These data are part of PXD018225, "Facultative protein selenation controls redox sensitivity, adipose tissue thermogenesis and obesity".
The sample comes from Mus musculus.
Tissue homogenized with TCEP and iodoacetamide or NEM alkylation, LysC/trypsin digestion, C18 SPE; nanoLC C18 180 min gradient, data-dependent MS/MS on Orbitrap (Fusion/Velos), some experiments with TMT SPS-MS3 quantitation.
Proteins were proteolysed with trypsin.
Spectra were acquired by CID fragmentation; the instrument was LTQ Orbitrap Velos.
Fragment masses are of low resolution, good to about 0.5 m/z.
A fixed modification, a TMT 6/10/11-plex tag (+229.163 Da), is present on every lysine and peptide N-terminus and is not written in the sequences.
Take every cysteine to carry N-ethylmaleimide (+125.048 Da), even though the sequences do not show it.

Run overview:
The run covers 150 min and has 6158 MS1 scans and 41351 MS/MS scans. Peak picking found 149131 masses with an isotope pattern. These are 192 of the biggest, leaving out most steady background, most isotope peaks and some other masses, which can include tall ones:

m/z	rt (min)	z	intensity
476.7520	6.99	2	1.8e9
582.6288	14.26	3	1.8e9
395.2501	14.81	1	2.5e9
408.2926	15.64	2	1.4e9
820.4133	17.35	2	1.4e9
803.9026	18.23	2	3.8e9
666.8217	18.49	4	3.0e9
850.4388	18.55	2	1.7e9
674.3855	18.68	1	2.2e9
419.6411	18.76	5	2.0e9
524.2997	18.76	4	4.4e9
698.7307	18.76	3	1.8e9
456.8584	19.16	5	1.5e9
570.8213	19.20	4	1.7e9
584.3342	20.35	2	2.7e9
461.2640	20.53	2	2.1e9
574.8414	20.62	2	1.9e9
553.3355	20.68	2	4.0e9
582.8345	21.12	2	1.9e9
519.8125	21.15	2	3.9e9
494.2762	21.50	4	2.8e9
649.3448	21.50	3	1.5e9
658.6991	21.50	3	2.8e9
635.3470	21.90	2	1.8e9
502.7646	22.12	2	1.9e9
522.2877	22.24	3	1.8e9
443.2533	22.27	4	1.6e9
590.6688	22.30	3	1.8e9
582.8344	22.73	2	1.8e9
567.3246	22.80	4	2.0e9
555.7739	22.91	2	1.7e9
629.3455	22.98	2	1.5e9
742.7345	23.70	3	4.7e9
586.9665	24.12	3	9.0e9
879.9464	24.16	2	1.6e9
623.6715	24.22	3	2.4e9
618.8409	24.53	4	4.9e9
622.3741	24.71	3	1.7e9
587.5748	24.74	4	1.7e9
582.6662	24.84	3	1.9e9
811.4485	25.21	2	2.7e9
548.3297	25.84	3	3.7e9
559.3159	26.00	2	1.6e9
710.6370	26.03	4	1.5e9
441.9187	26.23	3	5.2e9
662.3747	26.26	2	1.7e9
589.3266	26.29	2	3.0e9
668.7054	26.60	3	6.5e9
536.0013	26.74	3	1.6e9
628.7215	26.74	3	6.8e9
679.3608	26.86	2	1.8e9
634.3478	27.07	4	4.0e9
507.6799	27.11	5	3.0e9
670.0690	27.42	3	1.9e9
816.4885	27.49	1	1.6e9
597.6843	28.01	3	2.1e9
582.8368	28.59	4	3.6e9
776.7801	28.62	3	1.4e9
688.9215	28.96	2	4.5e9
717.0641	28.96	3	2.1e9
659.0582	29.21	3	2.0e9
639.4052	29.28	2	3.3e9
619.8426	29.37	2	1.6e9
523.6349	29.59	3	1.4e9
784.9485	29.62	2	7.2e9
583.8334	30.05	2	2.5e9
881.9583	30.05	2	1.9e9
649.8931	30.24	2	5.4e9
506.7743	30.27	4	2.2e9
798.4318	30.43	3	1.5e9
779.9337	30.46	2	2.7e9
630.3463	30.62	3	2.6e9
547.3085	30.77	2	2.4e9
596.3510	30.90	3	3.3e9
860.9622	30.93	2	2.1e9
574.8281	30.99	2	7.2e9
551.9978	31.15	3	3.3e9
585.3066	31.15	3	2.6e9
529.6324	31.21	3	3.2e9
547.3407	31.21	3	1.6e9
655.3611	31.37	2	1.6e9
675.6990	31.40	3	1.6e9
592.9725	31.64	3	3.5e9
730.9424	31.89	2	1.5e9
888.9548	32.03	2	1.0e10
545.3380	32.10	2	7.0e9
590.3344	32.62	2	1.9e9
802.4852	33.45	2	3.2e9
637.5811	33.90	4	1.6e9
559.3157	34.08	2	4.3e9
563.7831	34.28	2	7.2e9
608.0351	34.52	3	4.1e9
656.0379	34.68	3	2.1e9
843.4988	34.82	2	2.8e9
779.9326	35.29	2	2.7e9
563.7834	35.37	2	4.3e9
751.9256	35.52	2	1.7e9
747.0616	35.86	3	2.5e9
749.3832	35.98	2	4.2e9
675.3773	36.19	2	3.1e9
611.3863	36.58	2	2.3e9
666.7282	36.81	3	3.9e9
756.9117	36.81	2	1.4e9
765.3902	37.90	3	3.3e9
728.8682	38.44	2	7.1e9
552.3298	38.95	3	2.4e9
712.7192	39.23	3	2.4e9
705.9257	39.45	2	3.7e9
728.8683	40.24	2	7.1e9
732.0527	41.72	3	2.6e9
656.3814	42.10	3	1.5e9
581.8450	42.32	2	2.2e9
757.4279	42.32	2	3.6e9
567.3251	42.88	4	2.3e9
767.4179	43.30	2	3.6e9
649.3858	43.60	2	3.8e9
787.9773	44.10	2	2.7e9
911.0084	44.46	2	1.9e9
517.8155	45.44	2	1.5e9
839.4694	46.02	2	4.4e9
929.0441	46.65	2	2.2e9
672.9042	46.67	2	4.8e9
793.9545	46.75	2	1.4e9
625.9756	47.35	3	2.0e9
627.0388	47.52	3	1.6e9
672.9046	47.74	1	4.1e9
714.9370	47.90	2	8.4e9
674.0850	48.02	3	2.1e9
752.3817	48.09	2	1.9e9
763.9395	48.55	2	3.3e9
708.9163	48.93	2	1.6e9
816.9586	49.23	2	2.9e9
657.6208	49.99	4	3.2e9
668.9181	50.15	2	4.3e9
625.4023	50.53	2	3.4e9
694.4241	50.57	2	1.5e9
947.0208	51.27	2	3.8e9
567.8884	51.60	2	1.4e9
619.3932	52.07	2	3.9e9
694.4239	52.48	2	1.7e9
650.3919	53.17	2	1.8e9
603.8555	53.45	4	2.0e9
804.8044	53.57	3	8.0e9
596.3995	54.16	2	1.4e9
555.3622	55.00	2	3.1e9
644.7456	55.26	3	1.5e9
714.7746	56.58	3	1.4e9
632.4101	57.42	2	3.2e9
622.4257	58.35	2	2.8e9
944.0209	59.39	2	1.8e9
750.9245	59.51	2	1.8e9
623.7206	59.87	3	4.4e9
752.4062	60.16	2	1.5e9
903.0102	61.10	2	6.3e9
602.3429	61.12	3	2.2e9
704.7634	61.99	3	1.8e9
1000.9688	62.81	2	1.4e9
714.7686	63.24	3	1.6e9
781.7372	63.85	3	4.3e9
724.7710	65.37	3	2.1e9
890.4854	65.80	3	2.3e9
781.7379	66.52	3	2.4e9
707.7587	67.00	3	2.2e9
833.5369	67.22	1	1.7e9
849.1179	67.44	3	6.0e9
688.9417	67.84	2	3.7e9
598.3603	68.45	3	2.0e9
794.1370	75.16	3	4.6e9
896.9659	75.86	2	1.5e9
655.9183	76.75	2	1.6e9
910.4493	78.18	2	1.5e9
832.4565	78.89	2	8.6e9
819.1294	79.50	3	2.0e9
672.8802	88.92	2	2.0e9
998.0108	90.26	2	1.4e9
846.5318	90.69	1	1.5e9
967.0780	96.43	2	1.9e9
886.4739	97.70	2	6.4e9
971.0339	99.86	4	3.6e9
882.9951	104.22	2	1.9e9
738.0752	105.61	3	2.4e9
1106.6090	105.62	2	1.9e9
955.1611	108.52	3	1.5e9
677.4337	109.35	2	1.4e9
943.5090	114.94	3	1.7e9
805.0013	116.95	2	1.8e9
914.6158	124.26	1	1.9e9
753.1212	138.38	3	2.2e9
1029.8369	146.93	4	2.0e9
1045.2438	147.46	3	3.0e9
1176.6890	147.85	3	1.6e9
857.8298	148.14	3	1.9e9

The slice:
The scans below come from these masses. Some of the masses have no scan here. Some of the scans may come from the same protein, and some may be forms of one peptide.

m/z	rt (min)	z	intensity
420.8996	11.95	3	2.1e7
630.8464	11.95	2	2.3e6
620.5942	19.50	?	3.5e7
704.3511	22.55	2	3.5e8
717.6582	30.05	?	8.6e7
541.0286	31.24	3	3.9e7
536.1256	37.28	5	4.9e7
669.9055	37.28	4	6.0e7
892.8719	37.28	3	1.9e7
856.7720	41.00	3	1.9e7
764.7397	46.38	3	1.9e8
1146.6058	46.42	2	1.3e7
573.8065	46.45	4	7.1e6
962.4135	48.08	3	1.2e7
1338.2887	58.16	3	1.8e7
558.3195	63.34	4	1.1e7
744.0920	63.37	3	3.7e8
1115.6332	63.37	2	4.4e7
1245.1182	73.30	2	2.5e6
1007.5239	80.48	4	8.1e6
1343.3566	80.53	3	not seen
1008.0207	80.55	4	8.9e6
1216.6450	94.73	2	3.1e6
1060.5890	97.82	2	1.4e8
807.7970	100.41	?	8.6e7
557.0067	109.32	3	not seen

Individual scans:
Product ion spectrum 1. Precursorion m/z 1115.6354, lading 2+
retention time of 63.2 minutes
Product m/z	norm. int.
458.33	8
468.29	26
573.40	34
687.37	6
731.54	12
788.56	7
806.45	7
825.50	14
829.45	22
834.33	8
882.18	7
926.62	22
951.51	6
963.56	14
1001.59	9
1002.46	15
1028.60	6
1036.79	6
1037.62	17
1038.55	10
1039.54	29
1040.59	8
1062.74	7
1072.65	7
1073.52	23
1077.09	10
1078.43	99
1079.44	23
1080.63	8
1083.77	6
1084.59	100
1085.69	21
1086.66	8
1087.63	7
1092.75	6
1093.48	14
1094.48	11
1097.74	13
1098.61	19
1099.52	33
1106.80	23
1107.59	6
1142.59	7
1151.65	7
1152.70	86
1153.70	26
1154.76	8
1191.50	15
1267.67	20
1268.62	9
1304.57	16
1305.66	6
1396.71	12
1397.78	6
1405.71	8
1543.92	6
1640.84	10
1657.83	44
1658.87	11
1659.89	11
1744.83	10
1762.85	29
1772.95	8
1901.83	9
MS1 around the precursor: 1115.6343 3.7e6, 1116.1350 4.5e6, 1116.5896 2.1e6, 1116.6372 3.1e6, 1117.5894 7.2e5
Matched peaks:
458.33,b2
468.29,y4
573.40,b3
687.37,b4
806.45,a5
825.50,y5
829.45,y12 2+
834.33,b5
882.18,b11 2+
926.62,y6
951.51,y14 2+
963.56,b6
1028.60,b14 2+
1039.54,y7
1040.59,y7 M+1
1078.43,b7
1079.44,b7 M+1
1106.80,parent-H2O 2+
1152.70,y8
1153.70,y8 M+1
1191.50,b8
1267.67,y9
1268.62,y9 M+1
1304.57,b9
1305.66,b9 M+1
1396.71,y10
1397.78,y10 M+1
1405.71,b10
1543.92,y11
1640.84,y12-NH3
1657.83,y12
1658.87,y12 M+1
1744.83,b11-H2O
1762.85,b11
1772.95,y13
1901.83,y14
Proposed sequence: VEDNFEDIITKPPVR
Estimated confidence: firm
Could also be: n/a

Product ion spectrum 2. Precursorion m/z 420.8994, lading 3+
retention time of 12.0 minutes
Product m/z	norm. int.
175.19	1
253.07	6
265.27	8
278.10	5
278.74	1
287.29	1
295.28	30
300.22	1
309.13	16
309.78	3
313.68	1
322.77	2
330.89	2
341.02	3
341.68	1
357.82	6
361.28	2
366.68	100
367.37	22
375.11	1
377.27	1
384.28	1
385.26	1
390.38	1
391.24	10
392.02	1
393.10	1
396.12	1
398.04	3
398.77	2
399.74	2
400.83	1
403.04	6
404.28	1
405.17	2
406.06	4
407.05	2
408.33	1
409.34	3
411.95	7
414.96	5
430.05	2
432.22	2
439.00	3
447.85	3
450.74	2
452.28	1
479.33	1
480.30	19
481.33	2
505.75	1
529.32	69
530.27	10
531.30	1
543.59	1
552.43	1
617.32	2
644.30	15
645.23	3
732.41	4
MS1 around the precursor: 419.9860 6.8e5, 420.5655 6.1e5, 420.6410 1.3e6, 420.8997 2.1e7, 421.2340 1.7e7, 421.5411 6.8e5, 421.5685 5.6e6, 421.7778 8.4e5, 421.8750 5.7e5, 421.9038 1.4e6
Matched peaks:
265.27,y4 2+
309.13,b3 2+
322.77,y5 2+
361.28,y2
366.68,b4 2+
391.24,y6 2+
432.22,y3
447.85,y7 2+
450.74,b6 2+
480.30,b2
481.33,b2 M+1
529.32,y4
530.27,y4 M+1
644.30,y5
645.23,y5 M+1
732.41,b4
Proposed sequence: HLHDPAWR
Estimated confidence: firm
Could also be: n/a

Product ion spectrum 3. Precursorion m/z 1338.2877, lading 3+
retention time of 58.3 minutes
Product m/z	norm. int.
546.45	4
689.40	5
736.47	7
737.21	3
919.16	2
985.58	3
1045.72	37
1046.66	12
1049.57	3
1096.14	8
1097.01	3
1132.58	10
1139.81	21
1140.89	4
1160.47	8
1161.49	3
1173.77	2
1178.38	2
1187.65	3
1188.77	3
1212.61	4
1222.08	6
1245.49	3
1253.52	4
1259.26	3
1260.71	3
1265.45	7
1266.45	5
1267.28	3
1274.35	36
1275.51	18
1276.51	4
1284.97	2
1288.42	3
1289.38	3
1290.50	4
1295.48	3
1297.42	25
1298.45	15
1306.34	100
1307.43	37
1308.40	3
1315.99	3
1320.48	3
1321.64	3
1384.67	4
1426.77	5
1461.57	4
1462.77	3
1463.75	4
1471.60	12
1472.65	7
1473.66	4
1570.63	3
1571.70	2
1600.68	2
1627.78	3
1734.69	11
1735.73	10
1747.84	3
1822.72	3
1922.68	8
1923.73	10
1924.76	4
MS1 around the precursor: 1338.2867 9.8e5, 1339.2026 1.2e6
Matched peaks:
689.40,y4
736.47,y10 2+
1045.72,y16 2+
1096.14,y17 2+
1139.81,y18 2+
1160.47,y7
1161.49,y7 M+1
1245.49,b10
1426.77,b26 2+
1461.57,b12
1471.60,y10
1472.65,y10 M+1
1600.68,y11
1734.69,b15
1735.73,b15 M+1
1747.84,y12
1922.68,b17
1923.73,b17 M+1
Proposed sequence: GEASVTNDNQSESSVSTPSASFEPDVCENPESK via the M+1 peak
Estimated confidence: good
Could also be: n/a

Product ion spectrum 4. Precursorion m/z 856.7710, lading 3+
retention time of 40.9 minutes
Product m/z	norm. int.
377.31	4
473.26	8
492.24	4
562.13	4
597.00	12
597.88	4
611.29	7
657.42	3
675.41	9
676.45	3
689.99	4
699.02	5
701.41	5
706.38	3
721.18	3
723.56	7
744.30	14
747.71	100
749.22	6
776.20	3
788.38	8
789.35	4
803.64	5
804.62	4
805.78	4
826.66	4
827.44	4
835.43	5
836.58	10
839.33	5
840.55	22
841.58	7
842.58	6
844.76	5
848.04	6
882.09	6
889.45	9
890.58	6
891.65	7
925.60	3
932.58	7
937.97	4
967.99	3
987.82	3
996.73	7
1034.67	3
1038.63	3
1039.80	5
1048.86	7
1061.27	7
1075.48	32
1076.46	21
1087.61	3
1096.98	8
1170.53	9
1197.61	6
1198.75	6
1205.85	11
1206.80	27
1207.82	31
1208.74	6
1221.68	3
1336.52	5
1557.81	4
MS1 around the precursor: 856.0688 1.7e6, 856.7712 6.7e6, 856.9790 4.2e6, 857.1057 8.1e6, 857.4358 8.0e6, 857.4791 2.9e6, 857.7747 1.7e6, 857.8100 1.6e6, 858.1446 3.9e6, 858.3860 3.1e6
Matched peaks:
377.31,b1
473.26,y2
597.00,b6 2+
689.99,b7 2+
701.41,y3
706.38,b4
744.30,y10-H2O 2+
747.71,b8 2+
788.38,y4
789.35,y4 M+1
840.55,b10 2+
889.45,y5
890.58,y5 M+1
996.73,y12 2+
1061.27,y13 2+
1075.48,y7
1076.46,y7 M+1
1096.98,b14 2+ or y14 2+
Proposed sequence: FAEEKEWDGETSCPK
Estimated confidence: firm
Could also be: n/a

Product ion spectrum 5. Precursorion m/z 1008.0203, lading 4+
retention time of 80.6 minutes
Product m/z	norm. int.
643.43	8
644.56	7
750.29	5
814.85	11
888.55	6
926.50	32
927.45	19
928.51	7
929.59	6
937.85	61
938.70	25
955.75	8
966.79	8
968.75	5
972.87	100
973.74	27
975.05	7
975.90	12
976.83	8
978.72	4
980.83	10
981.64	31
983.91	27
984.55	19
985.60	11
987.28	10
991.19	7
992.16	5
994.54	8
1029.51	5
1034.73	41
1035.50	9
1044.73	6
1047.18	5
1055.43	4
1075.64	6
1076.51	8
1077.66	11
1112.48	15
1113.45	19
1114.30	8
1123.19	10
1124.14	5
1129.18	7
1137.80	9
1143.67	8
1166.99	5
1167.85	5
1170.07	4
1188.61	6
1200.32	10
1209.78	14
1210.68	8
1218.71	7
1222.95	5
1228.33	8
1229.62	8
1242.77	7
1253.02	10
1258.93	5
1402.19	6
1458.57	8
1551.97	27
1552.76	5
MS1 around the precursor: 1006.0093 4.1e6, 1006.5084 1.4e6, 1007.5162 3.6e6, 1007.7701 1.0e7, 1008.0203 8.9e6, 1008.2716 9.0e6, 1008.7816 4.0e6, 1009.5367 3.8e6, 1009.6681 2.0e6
Matched peaks:
643.43,y5
814.85,b13 2+
926.50,y8
927.45,y8 M+1
937.85,b15 2+
1029.51,b17 2+
1055.43,y9
1077.66,y19 2+
1112.48,y10
1143.67,b18 2+
Proposed sequence: SATVKPGTVGAAEFVSPCETGDNIGEPSVLEEPR via the M+2 peak
Estimated confidence: fair
Could also be: SATVKPGTVGAAEFVSPCETGDN(deam)IGEPSVLEEPR via the M+1 peak - speculative
A deamidated peptide is hard to tell from a heavier isotope of the unmodified one.

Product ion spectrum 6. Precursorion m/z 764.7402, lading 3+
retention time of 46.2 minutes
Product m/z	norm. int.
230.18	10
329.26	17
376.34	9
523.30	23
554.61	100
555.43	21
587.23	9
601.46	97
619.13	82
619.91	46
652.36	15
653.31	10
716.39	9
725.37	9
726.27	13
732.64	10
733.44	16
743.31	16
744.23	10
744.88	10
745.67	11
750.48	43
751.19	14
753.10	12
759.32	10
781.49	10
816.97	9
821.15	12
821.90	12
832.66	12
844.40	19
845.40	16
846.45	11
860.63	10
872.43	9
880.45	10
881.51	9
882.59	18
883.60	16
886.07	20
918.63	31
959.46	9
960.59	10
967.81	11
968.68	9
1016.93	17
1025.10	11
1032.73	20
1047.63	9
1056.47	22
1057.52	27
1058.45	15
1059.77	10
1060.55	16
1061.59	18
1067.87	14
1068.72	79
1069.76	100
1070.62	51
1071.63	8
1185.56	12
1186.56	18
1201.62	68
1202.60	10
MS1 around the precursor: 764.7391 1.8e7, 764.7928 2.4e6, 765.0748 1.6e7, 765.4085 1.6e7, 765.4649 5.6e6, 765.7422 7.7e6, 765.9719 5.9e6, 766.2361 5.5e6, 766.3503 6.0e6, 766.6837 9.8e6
Matched peaks:
376.34,y1
523.30,y2
554.61,y7 2+
619.13,y8 2+
652.36,y3
725.37,b4-H2O or y10 2+
743.31,b4
744.23,b4 M+1
781.49,y4
821.15,b12 2+
844.40,b5
880.45,y5
882.59,y13 2+
959.46,b14 2+
1056.47,b7
1185.56,b8
Proposed sequence: CATITPDEARVEEFK
Estimated confidence: firm
Could also be: n/a

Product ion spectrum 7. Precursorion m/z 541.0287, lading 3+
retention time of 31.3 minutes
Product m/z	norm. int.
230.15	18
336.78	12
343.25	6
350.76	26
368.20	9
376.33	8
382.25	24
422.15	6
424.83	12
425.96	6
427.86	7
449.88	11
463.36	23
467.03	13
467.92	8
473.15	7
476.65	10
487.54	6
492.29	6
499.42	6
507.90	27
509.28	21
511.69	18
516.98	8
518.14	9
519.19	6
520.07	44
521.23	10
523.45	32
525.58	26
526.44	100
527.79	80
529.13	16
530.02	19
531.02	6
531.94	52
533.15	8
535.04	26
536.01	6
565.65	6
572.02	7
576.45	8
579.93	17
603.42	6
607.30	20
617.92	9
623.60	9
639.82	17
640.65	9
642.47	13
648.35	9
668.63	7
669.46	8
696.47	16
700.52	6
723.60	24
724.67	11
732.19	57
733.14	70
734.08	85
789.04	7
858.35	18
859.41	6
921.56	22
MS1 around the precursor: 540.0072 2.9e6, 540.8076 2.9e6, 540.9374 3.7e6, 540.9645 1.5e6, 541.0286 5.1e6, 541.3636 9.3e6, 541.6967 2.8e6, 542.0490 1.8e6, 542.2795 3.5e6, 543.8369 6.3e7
Matched peaks:
343.25,b1
350.76,b2 2+
376.33,y1
449.88,b4 2+
463.36,y2
523.45,b5 2+
576.45,y3
579.93,b6 2+
623.60,b7 2+
639.82,y7 2+
700.52,b2
723.60,y4
724.67,y4 M+1
921.56,y6
Proposed sequence: LKPTFISK
Estimated confidence: good
Could also be: n/a

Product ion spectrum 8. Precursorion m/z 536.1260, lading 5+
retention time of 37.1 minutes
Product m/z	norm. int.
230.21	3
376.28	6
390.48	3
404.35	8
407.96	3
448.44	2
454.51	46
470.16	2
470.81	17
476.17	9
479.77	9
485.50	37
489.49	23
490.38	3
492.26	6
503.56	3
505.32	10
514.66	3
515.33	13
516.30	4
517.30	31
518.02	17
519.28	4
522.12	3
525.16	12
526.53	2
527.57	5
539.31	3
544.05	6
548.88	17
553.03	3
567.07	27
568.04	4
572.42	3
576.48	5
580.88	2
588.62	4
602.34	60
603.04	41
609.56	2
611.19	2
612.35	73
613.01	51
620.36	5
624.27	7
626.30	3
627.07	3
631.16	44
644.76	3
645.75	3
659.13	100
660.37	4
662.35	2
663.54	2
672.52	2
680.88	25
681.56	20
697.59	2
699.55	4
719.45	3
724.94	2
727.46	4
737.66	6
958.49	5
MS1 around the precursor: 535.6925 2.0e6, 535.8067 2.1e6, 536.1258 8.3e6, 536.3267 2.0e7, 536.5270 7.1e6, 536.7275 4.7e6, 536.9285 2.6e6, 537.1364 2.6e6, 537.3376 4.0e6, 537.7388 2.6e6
Matched peaks:
376.28,y1
454.51,y7 3+
485.50,b9 3+
489.49,y4 2+
505.32,y2
517.30,b5 2+
548.88,y10 3+
567.07,b6 2+
602.34,b7 2+
612.35,y6 2+
620.36,y3
659.13,b8 2+
680.88,y7 2+
727.46,b9 2+
737.66,y8 2+
Proposed sequence: KGYPEVALHFVKDEK
Estimated confidence: firm
Could also be: n/a

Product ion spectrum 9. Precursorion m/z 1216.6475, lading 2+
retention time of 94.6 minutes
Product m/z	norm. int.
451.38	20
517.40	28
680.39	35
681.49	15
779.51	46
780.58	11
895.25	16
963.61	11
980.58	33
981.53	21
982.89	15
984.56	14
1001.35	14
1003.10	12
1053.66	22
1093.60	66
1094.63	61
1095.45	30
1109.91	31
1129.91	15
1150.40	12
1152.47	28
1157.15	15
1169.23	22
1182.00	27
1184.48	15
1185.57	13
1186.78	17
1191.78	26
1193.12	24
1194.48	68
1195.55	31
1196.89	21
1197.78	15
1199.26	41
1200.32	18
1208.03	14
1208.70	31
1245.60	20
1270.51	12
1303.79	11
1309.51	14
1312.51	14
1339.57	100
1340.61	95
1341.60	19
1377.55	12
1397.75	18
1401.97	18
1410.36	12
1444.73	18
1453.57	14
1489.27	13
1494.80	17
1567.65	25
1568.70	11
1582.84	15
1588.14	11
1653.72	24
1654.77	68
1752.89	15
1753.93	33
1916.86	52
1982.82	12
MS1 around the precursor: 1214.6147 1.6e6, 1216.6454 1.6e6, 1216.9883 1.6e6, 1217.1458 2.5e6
Matched peaks:
451.38,y3
517.40,b3
680.39,y5 or b4
779.51,b5
780.58,b5 M+1
895.25,y7
963.61,b7-NH3
980.58,b7
981.53,b7 M+1
1093.60,b8
1339.57,y11
1340.61,y11 M+1
1653.72,y14
1752.89,y15 or b14
Proposed sequence: STVYVSNLPFSLTNNDLYR
Estimated confidence: firm
Could also be: n/a

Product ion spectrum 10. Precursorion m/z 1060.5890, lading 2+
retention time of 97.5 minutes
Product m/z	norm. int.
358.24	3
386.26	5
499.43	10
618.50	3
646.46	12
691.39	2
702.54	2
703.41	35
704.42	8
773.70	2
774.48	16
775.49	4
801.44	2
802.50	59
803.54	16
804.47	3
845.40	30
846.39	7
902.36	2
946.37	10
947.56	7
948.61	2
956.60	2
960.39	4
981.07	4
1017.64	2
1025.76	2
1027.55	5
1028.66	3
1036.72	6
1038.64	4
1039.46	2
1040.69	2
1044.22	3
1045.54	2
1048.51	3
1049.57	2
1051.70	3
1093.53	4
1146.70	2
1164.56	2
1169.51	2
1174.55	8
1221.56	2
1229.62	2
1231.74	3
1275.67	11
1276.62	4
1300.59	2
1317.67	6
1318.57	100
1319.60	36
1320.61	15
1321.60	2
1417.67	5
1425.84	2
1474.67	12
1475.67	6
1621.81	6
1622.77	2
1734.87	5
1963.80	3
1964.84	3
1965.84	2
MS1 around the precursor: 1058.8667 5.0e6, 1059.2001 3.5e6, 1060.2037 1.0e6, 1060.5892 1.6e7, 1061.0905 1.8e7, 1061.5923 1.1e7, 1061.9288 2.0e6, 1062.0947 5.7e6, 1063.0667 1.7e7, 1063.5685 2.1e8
Matched peaks:
386.26,b2
499.43,b3
618.50,a4
646.46,b4
691.39,y3
703.41,b5
704.42,b5 M+1
774.48,a6
802.50,b6
803.54,b6 M+1
845.40,y5
846.39,y5 M+1
946.37,y6
947.56,y6 M+1
956.60,b8
1027.55,b9
1028.66,b9 M+1
1051.70,parent-H2O 2+
1093.53,y7
1146.70,a10
1164.56,y8
1174.55,b10
1221.56,y9
1275.67,b11
1276.62,b11 M+1
1300.59,y10-H2O
1318.57,y10
1319.60,y10 M+1
1417.67,y11
1474.67,y12
1475.67,y12 M+1
1621.81,y13
1622.77,y13 M+1
1734.87,y14
Proposed sequence: GVLFGVPGAFTPGCSK
Estimated confidence: firm
Could also be: n/a

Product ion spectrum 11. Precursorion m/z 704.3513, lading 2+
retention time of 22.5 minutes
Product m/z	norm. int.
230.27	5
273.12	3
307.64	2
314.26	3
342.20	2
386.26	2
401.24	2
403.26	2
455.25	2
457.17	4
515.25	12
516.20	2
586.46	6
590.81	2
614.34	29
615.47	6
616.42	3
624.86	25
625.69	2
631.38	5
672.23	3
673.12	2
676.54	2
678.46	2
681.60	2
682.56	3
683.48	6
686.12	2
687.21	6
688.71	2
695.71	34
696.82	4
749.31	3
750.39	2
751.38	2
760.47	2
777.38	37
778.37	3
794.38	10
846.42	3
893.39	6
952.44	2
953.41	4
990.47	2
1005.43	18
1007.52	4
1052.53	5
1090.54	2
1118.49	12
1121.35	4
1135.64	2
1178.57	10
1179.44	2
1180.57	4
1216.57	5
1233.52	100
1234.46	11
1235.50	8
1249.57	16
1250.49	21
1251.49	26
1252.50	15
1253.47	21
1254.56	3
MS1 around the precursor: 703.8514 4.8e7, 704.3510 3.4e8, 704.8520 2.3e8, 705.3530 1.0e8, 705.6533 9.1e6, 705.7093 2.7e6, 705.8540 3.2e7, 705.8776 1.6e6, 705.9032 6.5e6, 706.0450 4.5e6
Matched peaks:
273.12,y2-NH3
386.26,y3-NH3
401.24,b2
403.26,y3
515.25,b3
516.20,b3 M+1
614.34,b4
615.47,b4 M+1
631.38,y4
695.71,parent-H2O 2+
760.47,b5-NH3
777.38,b5
778.37,b5 M+1
794.38,y5
893.39,y6
990.47,y7-NH3
1005.43,b6
1007.52,y7
1118.49,b7
1216.57,b8-NH3
1233.52,b8
1234.46,b8 M+1
Proposed sequence: GNNVYCLDR
Estimated confidence: firm
Could also be: n/a

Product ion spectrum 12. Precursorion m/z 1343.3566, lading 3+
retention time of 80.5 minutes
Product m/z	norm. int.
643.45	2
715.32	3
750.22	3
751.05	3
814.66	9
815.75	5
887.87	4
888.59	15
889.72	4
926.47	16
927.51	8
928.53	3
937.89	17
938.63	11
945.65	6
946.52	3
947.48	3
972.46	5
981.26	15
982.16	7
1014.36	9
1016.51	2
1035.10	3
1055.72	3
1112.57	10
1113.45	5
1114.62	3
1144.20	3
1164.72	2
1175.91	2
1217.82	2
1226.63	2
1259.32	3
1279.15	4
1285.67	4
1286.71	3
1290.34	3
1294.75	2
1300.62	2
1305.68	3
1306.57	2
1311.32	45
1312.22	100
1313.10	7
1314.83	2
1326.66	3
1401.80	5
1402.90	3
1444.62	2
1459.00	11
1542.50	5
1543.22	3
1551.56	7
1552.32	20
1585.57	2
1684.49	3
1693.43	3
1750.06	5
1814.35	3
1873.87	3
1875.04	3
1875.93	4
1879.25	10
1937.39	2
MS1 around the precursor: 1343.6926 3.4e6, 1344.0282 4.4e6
Matched peaks: none made
Proposed sequence: unknown

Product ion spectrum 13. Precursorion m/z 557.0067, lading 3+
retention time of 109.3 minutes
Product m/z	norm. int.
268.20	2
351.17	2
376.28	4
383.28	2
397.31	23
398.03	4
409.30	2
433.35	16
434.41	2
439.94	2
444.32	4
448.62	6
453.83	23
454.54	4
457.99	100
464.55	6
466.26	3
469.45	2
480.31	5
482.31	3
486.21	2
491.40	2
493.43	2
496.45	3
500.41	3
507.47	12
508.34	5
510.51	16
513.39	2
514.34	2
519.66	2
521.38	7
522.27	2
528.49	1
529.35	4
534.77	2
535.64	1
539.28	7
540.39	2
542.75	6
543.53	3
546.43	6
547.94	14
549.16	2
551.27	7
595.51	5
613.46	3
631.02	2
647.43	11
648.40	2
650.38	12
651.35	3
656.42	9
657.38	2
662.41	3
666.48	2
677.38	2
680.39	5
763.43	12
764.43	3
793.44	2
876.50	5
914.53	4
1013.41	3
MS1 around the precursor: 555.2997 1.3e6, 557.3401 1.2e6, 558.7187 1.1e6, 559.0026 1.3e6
Matched peaks:
397.31,b5 2+
444.32,b2
453.83,b6 2+
480.31,y4
507.47,y9 2+
510.51,b7 2+
551.27,y5
595.51,b9 2+
613.46,y11 2+
631.02,b10 2+
650.38,y6
651.35,y6 M+1
656.42,b4
763.43,y7
764.43,y7 M+1
793.44,b5
876.50,y8
Proposed sequence: VDVLHLLVAAAYR
Estimated confidence: firm
Could also be: n/a

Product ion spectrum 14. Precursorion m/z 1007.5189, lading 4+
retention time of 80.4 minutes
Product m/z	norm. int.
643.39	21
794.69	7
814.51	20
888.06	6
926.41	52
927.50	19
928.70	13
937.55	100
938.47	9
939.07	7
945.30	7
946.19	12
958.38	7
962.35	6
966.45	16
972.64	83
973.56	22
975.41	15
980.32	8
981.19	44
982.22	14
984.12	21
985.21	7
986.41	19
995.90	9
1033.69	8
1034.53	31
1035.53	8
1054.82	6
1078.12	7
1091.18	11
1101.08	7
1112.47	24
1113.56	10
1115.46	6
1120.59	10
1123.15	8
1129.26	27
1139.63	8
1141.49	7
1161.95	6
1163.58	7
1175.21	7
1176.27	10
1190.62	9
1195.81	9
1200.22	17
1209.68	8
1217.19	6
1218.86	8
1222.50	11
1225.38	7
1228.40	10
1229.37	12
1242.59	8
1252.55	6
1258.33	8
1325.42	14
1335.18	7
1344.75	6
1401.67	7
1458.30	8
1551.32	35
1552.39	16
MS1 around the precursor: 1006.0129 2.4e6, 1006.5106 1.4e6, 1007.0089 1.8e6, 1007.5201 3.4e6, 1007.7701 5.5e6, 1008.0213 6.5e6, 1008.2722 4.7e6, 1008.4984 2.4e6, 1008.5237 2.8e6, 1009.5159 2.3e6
Matched peaks:
643.39,y5
814.51,b13 2+
888.06,b14 2+
926.41,y8
937.55,b15 2+
981.19,b16 2+
1112.47,y10
1113.56,y10 M+1
1225.38,y11
1344.75,b22 2+
1401.67,b23 2+
1458.30,b24 2+
1551.32,b26 2+
Proposed sequence: SATVKPGTVGAAEFVSPCETGDNIGEPSVLEEPR
Estimated confidence: good
Could also be: n/a

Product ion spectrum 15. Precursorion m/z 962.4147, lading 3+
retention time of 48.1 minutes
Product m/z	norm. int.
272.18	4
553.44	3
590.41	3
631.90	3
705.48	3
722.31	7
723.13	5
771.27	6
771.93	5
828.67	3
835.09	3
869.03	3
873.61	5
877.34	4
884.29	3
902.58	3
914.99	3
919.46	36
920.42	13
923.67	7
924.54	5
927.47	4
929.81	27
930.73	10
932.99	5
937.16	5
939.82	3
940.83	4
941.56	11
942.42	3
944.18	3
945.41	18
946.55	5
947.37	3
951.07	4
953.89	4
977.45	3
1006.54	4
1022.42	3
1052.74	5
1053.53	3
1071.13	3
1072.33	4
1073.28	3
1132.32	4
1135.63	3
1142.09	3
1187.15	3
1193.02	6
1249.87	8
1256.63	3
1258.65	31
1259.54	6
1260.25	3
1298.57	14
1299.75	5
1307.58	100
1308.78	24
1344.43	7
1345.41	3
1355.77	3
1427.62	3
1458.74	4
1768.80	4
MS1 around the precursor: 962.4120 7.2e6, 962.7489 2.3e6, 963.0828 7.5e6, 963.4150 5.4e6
Matched peaks:
272.18,y2
590.41,b7 2+
722.31,b10-H3PO4 2+
828.67,b12-H3PO4 2+
877.34,b12 2+
929.81,parent-H3PO4 3+
941.56,b13 2+
953.89,y16 2+
1006.54,b14 2+
1071.13,b15 2+
1132.32,y9
1135.63,b16 2+
1193.02,b17 2+
1258.65,b19-H3PO4 2+
1298.57,b19-H2O 2+
1307.58,b19 2+
1344.43,y11
1345.41,y11 M+1
1427.62,b9
1458.74,y12
Proposed sequence: RVS(ph)VCAETFNPDEEEEDNDPR
Estimated confidence: fair
Could also be: RVSVCAET(ph)FNPDEEEEDNDPR - speculative
Too few site-determining ions to place the modification firmly.

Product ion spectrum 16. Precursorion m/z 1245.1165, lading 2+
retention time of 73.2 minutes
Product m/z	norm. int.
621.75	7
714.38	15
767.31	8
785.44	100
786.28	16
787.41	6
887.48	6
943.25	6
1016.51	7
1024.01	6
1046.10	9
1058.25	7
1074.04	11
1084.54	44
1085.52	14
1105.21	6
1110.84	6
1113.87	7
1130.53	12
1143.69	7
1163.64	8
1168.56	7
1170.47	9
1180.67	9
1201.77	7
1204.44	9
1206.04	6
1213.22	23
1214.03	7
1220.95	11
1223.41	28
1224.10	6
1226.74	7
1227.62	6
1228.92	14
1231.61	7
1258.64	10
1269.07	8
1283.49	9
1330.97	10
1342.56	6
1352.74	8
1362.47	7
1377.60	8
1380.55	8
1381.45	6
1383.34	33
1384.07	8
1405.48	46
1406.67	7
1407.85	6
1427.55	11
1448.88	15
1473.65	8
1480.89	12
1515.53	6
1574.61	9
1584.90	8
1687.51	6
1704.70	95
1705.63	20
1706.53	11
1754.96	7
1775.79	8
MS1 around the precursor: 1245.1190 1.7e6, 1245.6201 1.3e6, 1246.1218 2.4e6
Matched peaks:
714.38,y6
767.31,y7-H2O
785.44,y7
786.28,y7 M+1
887.48,a7
1016.51,b8
1074.04,y20 2+
1084.54,y10
1085.52,y10 M+1
1130.53,b9
1231.61,y11
1258.64,b10
1342.56,y12-NH3
1405.48,b11
1406.67,b11 M+1
1473.65,y13
1574.61,y14
1704.70,b14
1705.63,b14 M+1
1775.79,b15
Proposed sequence: LPD(-h2o)GSSFTNQFPSDAPLEEAR
Estimated confidence: speculative
Could also be: LPDGSSFT(-h2o)NQFPSDAPLEEAR - speculative; LPDGS(-h2o)SFTNQFPSDAPLEEAR - speculative; LPDGSS(-h2o)FTNQFPSDAPLEEAR - speculative
Too few site-determining ions to place the modification firmly.

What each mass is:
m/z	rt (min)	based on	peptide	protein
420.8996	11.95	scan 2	HLHDPAWR	B4galt7
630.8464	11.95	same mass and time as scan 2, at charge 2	HLHDPAWR	B4galt7
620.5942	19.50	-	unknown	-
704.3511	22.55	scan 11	GNNVYCLDR	Copa
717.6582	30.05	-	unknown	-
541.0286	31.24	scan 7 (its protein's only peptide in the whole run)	LKPTFISK	Crls1 (rests on one peptide)
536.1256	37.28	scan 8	KGYPEVALHFVKDEK	Copa
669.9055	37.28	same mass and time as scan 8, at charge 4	KGYPEVALHFVKDEK	Copa
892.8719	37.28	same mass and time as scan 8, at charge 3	KGYPEVALHFVKDEK	Copa
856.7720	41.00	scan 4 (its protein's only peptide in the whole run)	FAEEKEWDGETSCPK	Aven (rests on one peptide)
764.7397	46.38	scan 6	CATITPDEARVEEFK	Idh2
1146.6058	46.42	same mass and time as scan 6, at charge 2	CATITPDEARVEEFK	Idh2
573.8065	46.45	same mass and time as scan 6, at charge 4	CATITPDEARVEEFK	Idh2
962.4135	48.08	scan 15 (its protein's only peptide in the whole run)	RVS(ph)VCAETFNPDEEEEDNDPR (site uncertain)	Prkar2a (rests on one peptide)
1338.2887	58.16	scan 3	GEASVTNDNQSESSVSTPSASFEPDVCENPESK via the M+1 peak	Ubxn4
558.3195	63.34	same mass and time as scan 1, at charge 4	VEDNFEDIITKPPVR	Dync1li1
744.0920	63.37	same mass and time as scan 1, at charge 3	VEDNFEDIITKPPVR	Dync1li1
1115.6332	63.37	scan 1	VEDNFEDIITKPPVR	Dync1li1
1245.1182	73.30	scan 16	LPD(-h2o)GSSFTNQFPSDAPLEEAR (only a guess)	Ubxn4, if the peptide is right
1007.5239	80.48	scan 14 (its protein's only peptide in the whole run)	SATVKPGTVGAAEFVSPCETGDNIGEPSVLEEPR	Tp53bp1 (rests on one peptide)
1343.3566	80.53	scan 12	unknown	-
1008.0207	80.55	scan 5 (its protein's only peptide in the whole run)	SATVKPGTVGAAEFVSPCETGDNIGEPSVLEEPR via the M+2 peak (uncertain)	Tp53bp1 (rests on one peptide)
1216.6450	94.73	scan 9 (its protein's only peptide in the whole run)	STVYVSNLPFSLTNNDLYR	Zcrb1 (rests on one peptide)
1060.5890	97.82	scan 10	GVLFGVPGAFTPGCSK	Prdx5
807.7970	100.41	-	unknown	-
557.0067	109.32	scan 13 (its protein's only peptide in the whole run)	VDVLHLLVAAAYR	Zfyve26 (rests on one peptide)

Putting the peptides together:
- Scans 8 and 11: 2 peptides of Coatomer subunit alpha (Copa, Q8CIE6). These scans cover residues 575-583 and 632-646 of its 1224 residues.